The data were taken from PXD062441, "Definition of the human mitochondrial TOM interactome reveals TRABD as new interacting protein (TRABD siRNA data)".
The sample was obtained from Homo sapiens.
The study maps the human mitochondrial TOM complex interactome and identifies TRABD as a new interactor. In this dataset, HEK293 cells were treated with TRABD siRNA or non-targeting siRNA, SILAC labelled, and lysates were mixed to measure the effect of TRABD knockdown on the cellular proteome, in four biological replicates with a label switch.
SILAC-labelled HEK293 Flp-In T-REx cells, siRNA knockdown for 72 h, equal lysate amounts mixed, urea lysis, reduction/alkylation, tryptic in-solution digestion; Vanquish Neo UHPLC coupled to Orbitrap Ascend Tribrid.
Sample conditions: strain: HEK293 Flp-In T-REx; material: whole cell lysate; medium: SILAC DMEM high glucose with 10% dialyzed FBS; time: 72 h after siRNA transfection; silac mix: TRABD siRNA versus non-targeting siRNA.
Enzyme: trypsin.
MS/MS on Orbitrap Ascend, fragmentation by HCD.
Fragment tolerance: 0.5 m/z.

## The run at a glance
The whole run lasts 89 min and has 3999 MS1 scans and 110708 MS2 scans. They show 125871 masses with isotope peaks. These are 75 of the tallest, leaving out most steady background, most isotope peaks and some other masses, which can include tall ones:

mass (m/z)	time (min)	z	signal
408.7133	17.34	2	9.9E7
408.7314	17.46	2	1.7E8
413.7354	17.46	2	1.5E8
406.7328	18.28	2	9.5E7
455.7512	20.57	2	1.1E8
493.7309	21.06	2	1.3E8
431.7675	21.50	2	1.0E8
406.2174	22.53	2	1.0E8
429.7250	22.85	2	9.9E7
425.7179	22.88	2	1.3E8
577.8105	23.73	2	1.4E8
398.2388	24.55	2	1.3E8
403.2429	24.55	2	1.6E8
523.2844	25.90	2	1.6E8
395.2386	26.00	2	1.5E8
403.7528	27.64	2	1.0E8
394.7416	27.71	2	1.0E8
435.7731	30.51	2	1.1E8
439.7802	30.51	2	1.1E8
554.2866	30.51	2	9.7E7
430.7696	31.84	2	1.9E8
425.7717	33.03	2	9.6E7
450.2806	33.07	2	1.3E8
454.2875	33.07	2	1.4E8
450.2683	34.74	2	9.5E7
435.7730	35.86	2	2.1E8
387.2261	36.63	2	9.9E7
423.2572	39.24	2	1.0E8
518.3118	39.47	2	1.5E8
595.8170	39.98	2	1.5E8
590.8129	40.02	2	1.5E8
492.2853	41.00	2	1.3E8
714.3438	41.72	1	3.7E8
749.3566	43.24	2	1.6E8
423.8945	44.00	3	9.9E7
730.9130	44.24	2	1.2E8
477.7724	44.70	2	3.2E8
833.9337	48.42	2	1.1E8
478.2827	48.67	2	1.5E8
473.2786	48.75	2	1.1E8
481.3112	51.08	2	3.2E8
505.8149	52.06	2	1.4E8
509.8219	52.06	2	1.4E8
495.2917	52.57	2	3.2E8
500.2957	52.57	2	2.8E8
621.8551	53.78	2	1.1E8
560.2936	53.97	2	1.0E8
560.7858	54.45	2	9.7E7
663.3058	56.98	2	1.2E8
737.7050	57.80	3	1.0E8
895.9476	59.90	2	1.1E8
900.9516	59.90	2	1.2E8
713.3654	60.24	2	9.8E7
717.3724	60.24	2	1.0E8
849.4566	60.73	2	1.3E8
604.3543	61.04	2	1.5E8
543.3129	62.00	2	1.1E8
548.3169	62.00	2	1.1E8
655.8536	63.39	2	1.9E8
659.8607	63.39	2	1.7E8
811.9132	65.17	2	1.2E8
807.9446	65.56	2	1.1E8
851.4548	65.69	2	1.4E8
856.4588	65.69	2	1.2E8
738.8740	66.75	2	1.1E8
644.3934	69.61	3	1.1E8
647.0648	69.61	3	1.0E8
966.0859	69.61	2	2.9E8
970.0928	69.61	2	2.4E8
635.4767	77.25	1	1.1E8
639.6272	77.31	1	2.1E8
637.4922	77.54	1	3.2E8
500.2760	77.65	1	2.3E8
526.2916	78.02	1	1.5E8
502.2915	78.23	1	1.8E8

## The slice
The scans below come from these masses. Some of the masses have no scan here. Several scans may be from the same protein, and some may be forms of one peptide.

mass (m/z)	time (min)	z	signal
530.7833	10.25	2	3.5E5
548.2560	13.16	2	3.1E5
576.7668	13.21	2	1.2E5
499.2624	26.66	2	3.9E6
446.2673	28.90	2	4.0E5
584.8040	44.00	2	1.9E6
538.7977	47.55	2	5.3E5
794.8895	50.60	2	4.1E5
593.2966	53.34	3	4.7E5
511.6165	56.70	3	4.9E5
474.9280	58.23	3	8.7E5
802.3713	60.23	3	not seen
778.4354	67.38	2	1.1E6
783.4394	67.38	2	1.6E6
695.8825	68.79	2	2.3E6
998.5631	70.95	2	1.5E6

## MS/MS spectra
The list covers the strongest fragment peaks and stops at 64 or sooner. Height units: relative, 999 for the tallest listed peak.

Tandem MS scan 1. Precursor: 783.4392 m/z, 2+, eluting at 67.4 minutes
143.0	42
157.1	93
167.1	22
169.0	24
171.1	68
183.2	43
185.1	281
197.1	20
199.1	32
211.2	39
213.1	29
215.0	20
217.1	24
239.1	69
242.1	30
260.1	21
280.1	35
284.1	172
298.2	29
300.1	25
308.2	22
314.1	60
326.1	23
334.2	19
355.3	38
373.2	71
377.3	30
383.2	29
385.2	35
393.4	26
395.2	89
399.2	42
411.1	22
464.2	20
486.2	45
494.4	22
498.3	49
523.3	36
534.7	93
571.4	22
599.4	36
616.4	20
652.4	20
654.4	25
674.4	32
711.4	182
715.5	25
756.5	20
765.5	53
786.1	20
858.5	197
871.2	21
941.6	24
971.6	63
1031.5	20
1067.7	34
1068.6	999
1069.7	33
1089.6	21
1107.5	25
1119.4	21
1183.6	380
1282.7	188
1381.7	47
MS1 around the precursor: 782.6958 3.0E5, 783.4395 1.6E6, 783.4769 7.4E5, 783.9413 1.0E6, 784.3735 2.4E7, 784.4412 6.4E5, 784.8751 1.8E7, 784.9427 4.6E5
Match: LAVVDPLFGMQPIR[Label:13C(6)15N(4)], probability 99%
From: Asparagine synthetase [glutamine-hydrolyzing] (ASNS, P08243)
Peak annotations: a2 at 157.1, y1 or b2 at 185.1, y2-H2O at 280.1, b3 at 284.1, y2 at 298.2, a4 at 355.3, y3-H2O at 377.3, b4 at 383.2, y3 at 395.2, y8(2+) at 486.2, b5 at 498.3, y4 at 523.3, y9(2+) at 534.7, y5 at 654.4, y6 at 711.4, y7 at 858.5, y8 at 971.6, y9 at 1068.6, y9 13C at 1069.7, y10 at 1183.6, y11 at 1282.7

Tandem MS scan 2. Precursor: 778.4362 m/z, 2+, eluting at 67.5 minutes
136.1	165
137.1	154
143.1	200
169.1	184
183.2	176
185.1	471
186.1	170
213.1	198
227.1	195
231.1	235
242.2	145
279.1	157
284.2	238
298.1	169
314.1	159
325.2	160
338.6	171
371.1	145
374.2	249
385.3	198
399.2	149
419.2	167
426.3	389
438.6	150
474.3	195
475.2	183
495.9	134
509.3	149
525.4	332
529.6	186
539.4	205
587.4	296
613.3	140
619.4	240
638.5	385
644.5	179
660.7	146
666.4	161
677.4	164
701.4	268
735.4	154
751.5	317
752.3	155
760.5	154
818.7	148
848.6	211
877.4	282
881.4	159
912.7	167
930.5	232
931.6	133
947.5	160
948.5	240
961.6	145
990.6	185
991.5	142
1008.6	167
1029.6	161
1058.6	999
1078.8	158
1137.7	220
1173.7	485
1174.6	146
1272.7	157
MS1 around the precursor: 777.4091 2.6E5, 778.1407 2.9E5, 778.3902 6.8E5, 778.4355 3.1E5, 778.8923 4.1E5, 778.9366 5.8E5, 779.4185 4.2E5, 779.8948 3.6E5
Against scan 1, this peptide measures about 10.01 Da lighter. Recurring here: scan 1's b3. Moved by the same mass: scan 1's y3 to 385.3, y5 to 644.5, y6 to 701.4, y7 to 848.6, y8 to 961.6.
Match: LAVVDPLFGMQPIR, probability 99%
From: Asparagine synthetase [glutamine-hydrolyzing] (ASNS, P08243)
Peak annotations: b2 at 185.1, b3 at 284.2, y3 at 385.3, y10(2+) at 587.4, y5 at 644.5, y6 at 701.4, y7 at 848.6, b9 at 912.7, y8 at 961.6, y9 at 1058.6, y10 at 1173.7, y10 13C at 1174.6, y11 at 1272.7

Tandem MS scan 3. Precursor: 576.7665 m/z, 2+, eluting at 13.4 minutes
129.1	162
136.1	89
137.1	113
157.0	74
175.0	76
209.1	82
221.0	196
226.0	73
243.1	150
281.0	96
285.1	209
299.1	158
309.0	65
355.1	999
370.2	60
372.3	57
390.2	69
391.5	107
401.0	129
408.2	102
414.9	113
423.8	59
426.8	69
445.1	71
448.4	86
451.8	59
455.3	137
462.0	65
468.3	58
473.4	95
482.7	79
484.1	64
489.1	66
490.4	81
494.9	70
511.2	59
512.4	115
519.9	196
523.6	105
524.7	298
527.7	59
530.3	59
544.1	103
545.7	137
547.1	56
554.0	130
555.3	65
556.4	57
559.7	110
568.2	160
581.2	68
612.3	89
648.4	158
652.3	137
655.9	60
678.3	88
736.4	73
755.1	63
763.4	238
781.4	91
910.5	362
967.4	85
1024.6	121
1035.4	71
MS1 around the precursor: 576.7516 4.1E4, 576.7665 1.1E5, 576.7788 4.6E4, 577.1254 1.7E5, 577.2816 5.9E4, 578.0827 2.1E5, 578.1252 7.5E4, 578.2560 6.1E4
Match: [Carbamidomethyl]-ANFDKESER, probability 80%
From: Importin subunit beta-1 (KPNB1, Q14974), if the peptide is right
Peak annotations: b1 at 129.1, b2-NH3 at 226.0, b2 at 243.1, b3-H2O at 372.3, b3 at 390.2, prec-H2O(2+) at 568.2, y5 at 648.4, y6 at 763.4, y7 at 910.5, y8 at 1024.6

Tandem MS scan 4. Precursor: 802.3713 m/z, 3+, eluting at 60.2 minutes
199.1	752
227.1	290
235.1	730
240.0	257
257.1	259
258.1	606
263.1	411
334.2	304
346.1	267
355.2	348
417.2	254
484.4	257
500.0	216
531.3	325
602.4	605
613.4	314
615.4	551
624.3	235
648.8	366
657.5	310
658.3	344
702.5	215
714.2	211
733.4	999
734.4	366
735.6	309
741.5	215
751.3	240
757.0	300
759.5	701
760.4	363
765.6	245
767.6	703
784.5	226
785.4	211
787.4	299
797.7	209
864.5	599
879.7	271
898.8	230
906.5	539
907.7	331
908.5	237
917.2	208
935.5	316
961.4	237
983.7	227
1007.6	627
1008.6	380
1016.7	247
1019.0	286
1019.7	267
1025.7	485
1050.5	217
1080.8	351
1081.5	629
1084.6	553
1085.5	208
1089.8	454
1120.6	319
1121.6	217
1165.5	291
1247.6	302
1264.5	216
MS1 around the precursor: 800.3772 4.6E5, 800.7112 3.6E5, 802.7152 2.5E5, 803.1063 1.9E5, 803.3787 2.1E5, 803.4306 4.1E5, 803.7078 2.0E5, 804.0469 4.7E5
Match: ILQEYVEHQ[Deamidated]VDDAMMANAAQK, probability 90%
From: Asparagine synthetase [glutamine-hydrolyzing] (ASNS, P08243)
Peak annotations: a2 at 199.1, b2 at 227.1, y3 at 346.1, b3 at 355.2, y4 at 417.2, b4 at 484.4, y5 at 531.3, y6 at 602.4, y7 at 733.4, y7 13C at 734.4, y8 at 864.5, y9 at 935.5, y17(2+) at 961.4, y10 at 1050.5, y19(2+) at 1089.8, y11 at 1165.5, y12 at 1264.5

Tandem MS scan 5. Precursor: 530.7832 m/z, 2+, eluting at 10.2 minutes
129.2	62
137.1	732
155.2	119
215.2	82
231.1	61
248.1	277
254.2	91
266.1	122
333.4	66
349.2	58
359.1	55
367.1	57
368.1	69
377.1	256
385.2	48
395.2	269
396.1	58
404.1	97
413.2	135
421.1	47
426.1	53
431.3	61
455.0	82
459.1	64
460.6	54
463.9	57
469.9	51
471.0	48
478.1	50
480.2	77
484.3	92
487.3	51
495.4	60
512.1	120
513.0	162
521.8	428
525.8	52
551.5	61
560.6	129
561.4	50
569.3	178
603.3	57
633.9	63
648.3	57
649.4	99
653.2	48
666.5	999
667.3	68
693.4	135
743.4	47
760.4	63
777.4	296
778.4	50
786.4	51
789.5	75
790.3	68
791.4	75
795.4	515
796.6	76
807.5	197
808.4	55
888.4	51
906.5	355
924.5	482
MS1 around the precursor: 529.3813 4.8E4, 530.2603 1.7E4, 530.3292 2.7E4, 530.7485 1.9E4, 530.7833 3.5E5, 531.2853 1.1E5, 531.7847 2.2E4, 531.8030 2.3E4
Match: K[Label:13C(6)15N(2)]EEPSNNVK[Label:13C(6)15N(2)], probability 99%
From: Importin subunit beta-1 (KPNB1, Q14974)
Peak annotations: y1-H2O at 137.1, y1 at 155.2, b2-H2O at 248.1, y2 at 254.2, b2 at 266.1, b3-H2O at 377.1, b3 at 395.2, b3 13C at 396.1, prec-H2O(2+) at 521.8, y5 at 569.3, y6-NH3 at 649.4, y6 at 666.5, y6 13C at 667.3, b6 at 693.4, y7-H2O at 777.4, b7-H2O at 789.5, y7 at 795.4, y7 13C at 796.6, b7 at 807.5, b7 13C at 808.4, b8-H2O at 888.4, b8 at 906.5, y8 at 924.5

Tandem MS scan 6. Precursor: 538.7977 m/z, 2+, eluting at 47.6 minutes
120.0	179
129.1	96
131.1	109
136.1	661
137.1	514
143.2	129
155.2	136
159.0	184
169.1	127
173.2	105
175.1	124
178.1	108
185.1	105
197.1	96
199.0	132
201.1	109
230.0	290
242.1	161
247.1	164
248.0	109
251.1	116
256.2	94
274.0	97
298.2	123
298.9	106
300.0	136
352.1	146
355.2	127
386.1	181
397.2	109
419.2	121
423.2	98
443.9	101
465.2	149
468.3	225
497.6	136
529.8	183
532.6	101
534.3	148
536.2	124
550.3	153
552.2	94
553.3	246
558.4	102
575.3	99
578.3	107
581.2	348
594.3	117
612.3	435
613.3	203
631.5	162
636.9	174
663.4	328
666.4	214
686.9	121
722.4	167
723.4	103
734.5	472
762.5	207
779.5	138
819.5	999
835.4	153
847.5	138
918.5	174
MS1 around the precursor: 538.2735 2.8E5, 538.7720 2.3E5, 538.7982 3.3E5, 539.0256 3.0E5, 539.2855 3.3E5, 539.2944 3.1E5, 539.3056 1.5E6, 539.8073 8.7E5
Match: ASVGMYLISK[Label:13C(6)15N(2)], probability 99%
From: Asparagine synthetase [glutamine-hydrolyzing] (ASNS, P08243)
Peak annotations: a2 at 131.1, Y immonium at 136.1, y1 at 155.2, b2 at 159.0, a3 at 230.0, y2 at 242.1, y3 at 355.2, y4 at 468.3, prec-H2O(2+) at 529.8, y5 at 631.5, b7 at 722.4, b7 13C at 723.4, y6 at 762.5, y7 at 819.5, b8 at 835.4, y8 at 918.5

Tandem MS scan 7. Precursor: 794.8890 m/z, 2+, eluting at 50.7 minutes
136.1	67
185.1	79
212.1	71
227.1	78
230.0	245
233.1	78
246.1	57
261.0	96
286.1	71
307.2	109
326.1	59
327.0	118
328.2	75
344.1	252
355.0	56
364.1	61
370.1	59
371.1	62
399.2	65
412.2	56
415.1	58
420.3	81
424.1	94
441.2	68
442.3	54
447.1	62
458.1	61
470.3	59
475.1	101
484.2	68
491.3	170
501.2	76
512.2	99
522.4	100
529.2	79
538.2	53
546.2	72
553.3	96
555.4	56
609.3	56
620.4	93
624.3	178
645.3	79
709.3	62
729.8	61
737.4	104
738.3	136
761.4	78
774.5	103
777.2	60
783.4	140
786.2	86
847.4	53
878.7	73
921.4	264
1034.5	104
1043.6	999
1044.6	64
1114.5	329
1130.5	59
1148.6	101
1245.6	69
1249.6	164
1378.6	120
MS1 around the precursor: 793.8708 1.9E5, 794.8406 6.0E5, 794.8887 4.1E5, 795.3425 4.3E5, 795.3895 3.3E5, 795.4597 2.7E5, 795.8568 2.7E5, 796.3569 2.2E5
Match: LPETNLFETEETR[Label:13C(6)15N(4)], probability 99%
From: Lysine--tRNA ligase (KARS1, Q15046)
Peak annotations: y1 at 185.1, y2 at 286.1, y3 at 415.1, b4 at 441.2, b5-NH3 at 538.2, b5 at 555.4, y5 at 645.3, y12(2+) at 738.3, y6 at 774.5, prec-H2O(2+) at 786.2, y7 at 921.4, y8 at 1034.5, y9-H2O at 1130.5, y9 at 1148.6, y10 at 1249.6, y11 at 1378.6

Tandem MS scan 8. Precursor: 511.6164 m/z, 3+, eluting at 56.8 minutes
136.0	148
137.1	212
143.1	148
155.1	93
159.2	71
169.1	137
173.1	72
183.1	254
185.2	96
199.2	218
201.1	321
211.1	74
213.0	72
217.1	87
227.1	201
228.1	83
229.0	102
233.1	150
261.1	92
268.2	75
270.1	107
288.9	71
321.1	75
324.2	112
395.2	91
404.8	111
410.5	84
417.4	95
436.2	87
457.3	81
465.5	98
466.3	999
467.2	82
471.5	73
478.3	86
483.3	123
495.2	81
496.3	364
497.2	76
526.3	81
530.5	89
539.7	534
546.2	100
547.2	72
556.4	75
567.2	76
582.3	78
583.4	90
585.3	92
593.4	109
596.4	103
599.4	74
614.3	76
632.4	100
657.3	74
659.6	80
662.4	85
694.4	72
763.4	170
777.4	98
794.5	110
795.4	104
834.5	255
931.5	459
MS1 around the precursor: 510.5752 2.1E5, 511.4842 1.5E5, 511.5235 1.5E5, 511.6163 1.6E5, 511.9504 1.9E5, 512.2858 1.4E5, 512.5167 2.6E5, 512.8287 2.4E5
Match: EVLLFPAMK[Label:13C(6)15N(2)]PEDK[Label:13C(6)15N(2)], probability 99%
From: Lysine--tRNA ligase (KARS1, Q15046)
Peak annotations: y1 at 155.1, a2 at 201.1, b2-H2O at 211.1, y2 at 270.1, b3-H2O at 324.2, y8(2+) at 466.3, y4-H2O at 478.3, y4 at 496.3, y4 13C at 497.2, y9(2+) at 539.7, y10(2+) at 596.4, y5-H2O at 614.3, y5 at 632.4, y6 at 763.4, y7 at 834.5, y8 at 931.5

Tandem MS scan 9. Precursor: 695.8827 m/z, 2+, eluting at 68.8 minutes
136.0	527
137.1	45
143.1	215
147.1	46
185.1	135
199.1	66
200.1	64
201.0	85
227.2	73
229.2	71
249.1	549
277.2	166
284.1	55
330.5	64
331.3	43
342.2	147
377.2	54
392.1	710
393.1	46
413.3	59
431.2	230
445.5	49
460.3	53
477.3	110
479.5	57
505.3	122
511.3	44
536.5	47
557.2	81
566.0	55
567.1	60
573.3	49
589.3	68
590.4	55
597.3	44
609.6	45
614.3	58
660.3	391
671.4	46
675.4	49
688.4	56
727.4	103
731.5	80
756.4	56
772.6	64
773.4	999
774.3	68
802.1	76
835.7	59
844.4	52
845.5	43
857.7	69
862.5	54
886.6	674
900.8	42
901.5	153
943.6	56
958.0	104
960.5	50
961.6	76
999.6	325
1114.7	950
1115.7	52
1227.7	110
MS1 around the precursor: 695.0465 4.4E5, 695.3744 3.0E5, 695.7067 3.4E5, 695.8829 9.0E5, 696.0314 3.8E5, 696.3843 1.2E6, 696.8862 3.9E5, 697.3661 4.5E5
Match: YLDLILNDFVR[Label:13C(6)15N(4)], probability 99%
From: Lysine--tRNA ligase (KARS1, Q15046)
Peak annotations: y1 at 185.1, a2 at 249.1, b2 at 277.2, y2 at 284.1, b3 at 392.1, b3 13C at 393.1, y3-H2O at 413.3, y3 at 431.2, a4 at 477.3, b4 at 505.3, y5 at 660.3, b6 at 731.5, y6-NH3 at 756.4, y6 at 773.4, y6 13C at 774.3, b7 at 845.5, y7 at 886.6, b8-NH3 at 943.6, b8 at 960.5, y8 at 999.6, y9 at 1114.7, y9 13C at 1115.7, y10 at 1227.7

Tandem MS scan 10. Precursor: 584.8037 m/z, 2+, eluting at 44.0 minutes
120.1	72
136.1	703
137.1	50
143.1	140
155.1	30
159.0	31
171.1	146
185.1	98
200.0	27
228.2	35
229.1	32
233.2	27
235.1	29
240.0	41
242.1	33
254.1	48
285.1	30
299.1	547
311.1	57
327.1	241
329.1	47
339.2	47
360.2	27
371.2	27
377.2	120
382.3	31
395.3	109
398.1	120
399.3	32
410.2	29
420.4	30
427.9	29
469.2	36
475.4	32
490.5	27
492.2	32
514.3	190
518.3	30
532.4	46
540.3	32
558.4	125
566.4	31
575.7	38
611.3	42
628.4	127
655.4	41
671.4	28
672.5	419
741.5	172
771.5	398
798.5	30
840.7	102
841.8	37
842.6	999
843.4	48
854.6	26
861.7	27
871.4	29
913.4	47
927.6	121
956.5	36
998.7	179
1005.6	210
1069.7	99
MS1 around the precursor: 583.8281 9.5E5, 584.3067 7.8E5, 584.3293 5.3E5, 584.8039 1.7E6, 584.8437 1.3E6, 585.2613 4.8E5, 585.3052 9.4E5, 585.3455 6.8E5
Match: YYAVNYPLR[Label:13C(6)15N(4)], probability 99%
From: Histone deacetylase 1 (HDAC1, Q13547)
Peak annotations: y1 at 185.1, a2 at 299.1, b2 at 327.1, y3-H2O at 377.2, y3 at 395.3, b3 at 398.1, b3 13C at 399.3, y4-H2O at 540.3, y4 at 558.4, b5 at 611.3, y5-NH3 at 655.4, y5 at 672.5, y6 at 771.5, y7 at 842.6, b7 at 871.4, a8 at 956.5, y8 at 1005.6

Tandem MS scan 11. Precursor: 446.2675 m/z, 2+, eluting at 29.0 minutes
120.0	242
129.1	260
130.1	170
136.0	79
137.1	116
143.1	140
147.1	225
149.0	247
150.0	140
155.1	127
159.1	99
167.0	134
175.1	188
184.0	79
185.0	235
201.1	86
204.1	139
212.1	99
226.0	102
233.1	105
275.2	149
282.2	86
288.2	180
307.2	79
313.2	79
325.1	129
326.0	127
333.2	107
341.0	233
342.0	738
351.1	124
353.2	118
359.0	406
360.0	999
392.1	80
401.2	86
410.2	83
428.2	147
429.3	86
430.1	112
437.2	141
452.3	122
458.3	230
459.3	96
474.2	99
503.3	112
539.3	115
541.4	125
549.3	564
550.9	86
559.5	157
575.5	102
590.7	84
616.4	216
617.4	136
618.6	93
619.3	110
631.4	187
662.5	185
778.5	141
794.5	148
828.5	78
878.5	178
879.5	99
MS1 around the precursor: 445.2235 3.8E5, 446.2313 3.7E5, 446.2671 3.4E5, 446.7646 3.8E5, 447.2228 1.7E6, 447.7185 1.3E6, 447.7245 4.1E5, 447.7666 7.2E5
Match: QTLPVAPR[Label:13C(6)15N(4)], probability 90%
From: Zinc finger CCCH domain-containing protein 14 (ZC3H14, Q6PJT7)
Peak annotations: y1-H2O at 167.0, y1 at 185.0, b2-H2O at 212.1, y5(2+) at 275.2, y2 at 282.2, b3-H2O at 325.1, y3 at 353.2, prec-H2O(2+) at 437.2, y4 at 452.3, b5 at 539.3, y5 at 549.3, y6 at 662.5

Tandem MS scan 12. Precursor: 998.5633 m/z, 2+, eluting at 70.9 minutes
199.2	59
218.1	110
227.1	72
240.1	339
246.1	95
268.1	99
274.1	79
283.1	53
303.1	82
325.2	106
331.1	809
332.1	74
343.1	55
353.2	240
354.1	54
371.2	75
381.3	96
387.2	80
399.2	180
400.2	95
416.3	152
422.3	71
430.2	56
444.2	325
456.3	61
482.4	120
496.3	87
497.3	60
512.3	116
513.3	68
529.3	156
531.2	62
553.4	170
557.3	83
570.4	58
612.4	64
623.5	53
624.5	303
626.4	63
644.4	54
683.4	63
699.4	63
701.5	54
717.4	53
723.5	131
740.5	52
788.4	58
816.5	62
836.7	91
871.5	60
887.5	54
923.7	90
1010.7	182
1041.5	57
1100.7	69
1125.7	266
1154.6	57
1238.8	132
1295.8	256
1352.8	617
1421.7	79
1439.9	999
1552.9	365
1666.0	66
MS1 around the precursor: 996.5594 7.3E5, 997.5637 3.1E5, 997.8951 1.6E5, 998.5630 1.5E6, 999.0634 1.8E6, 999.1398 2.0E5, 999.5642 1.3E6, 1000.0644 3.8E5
Match: IGC[Carbamidomethyl]LLSGGLDSSLVAATLLK[Label:13C(6)15N(2)], probability 99%
From: Asparagine synthetase [glutamine-hydrolyzing] (ASNS, P08243)
Peak annotations: y2 at 268.1, a3 at 303.1, b3 at 331.1, y3 at 381.3, a4 at 416.3, b4 at 444.2, y4 at 482.4, a5 at 529.3, y5 at 553.4, b5 at 557.3, y6 at 624.5, b6-H2O at 626.4, b6 at 644.4, b7-H2O at 683.4, b7 at 701.5, y7 at 723.5, b8-H2O at 740.5, y8 at 836.7, b9 at 871.5, y9 at 923.7, y10 at 1010.7, y11 at 1125.7, y12 at 1238.8, y13 at 1295.8, y14 at 1352.8, y15-H2O at 1421.7, y15 at 1439.9, y16 at 1552.9, y17 at 1666.0

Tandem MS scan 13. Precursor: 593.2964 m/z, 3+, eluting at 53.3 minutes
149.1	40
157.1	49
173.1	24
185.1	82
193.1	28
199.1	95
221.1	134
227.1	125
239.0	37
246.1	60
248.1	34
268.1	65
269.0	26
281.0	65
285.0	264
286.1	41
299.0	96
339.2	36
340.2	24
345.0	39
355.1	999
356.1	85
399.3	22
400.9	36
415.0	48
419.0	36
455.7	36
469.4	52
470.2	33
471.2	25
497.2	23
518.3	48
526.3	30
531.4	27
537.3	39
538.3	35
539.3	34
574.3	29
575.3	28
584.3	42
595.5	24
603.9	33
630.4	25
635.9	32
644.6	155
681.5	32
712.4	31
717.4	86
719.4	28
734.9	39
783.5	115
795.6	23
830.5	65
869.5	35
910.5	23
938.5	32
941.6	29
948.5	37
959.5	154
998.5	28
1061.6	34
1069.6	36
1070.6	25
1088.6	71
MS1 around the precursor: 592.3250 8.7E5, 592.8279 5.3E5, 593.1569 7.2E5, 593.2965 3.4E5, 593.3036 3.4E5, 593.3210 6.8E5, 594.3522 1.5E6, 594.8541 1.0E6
Match: LVPFDHAESTYGLYR[Label:13C(6)15N(4)], probability 99%
From: 6-phosphogluconolactonase (PGLS, O95336)
Peak annotations: y1 at 185.1, b6(2+) at 355.1, y4 at 518.3, y10(2+) at 603.9, y12(2+) at 734.9, y13(2+) at 783.5, y7 at 869.5, y8 at 998.5, y9 at 1069.6, y9 13C at 1070.6

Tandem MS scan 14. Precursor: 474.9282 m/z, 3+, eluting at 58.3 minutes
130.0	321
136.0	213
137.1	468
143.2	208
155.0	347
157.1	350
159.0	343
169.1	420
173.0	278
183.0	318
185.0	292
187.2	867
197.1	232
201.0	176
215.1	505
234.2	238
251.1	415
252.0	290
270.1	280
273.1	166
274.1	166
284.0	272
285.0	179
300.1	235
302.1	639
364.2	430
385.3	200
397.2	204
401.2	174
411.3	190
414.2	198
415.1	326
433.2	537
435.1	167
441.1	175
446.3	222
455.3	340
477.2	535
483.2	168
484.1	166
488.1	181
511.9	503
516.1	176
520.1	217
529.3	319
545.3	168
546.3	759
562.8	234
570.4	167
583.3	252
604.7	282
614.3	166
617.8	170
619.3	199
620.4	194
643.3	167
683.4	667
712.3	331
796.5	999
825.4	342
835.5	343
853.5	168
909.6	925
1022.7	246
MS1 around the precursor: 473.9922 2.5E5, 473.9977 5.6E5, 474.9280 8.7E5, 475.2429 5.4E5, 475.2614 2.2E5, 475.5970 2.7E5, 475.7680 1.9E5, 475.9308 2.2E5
Match: VDGEIILHLYDK[Label:13C(6)15N(2)], probability 99%
From: Asparagine synthetase [glutamine-hydrolyzing] (ASNS, P08243)
Peak annotations: Y immonium at 136.0, y1-H2O at 137.1, y1 at 155.0, a2 at 187.2, b2-H2O at 197.1, b2 at 215.1, y2 at 270.1, b4 at 401.2, y3 at 433.2, y7-H2O(2+) at 446.3, y7(2+) at 455.3, y8(2+) at 511.9, y4 at 546.3, y10(2+) at 604.7, y5 at 683.4, y6 at 796.5, y7 at 909.6, y8 at 1022.7

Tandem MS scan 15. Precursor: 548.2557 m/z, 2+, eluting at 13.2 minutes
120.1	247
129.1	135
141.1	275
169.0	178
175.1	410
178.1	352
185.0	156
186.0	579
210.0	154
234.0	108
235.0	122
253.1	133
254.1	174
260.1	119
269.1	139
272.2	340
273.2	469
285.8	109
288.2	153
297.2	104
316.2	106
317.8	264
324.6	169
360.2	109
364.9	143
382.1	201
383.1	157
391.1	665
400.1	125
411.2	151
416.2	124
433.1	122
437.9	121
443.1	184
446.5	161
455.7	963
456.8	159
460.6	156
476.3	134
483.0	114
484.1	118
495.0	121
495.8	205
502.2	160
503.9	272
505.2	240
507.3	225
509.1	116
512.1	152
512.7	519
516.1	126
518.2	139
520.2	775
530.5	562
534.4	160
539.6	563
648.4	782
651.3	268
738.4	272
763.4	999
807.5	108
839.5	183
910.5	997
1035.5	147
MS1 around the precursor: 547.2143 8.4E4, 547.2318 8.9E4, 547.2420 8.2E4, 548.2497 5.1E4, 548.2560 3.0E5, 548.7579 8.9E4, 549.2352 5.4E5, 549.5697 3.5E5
Match: ANFDKESER, probability 99%
From: Importin subunit beta-1 (KPNB1, Q14974)
Peak annotations: F immonium at 120.1, b2-NH3 at 169.0, y1 at 175.1, b2 at 186.0, y5(2+) at 324.6, y3 at 391.1, y7(2+) at 455.7, y4-H2O at 502.2, y8(2+) at 512.7, y4 at 520.2, prec-H2O(2+) at 539.6, y5 at 648.4, y6 at 763.4, y7 at 910.5

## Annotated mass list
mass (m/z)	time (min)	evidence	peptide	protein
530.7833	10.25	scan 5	K[Label:13C(6)15N(2)]EEPSNNVK[Label:13C(6)15N(2)]	KPNB1
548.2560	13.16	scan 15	ANFDKESER	KPNB1
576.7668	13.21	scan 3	[Carbamidomethyl]-ANFDKESER (uncertain)	KPNB1, if the peptide is right
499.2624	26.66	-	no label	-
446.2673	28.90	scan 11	QTLPVAPR[Label:13C(6)15N(4)]	ZC3H14
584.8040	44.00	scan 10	YYAVNYPLR[Label:13C(6)15N(4)]	HDAC1
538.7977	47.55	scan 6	ASVGMYLISK[Label:13C(6)15N(2)]	ASNS
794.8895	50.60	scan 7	LPETNLFETEETR[Label:13C(6)15N(4)]	KARS1
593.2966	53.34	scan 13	LVPFDHAESTYGLYR[Label:13C(6)15N(4)]	PGLS
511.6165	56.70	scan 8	EVLLFPAMK[Label:13C(6)15N(2)]PEDK[Label:13C(6)15N(2)]	KARS1
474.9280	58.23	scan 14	VDGEIILHLYDK[Label:13C(6)15N(2)]	ASNS
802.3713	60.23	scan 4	ILQEYVEHQ[Deamidated]VDDAMMANAAQK	ASNS
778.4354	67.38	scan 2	LAVVDPLFGMQPIR	ASNS
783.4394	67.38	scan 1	LAVVDPLFGMQPIR[Label:13C(6)15N(4)]	ASNS
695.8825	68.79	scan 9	YLDLILNDFVR[Label:13C(6)15N(4)]	KARS1
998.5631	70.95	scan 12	IGC[Carbamidomethyl]LLSGGLDSSLVAATLLK[Label:13C(6)15N(2)]	ASNS

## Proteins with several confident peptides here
- Scans 1, 2, 4, 6, 12 and 14: 5 peptides of Asparagine synthetase [glutamine-hydrolyzing] (ASNS, P08243). These scans cover residues 50-63, 96-107, 253-272, 341-350 and 484-504 of its 561 residues.
- Scans 5 and 15: 2 peptides of Importin subunit beta-1 (KPNB1, Q14974). These scans cover residues 183-191 and 207-215 of its 876 residues. Scan 3 may belong here too.
- Scans 7, 8 and 9: 3 peptides of Lysine--tRNA ligase (KARS1, Q15046). These scans cover residues 231-241, 408-420 and 566-578 of its 597 residues.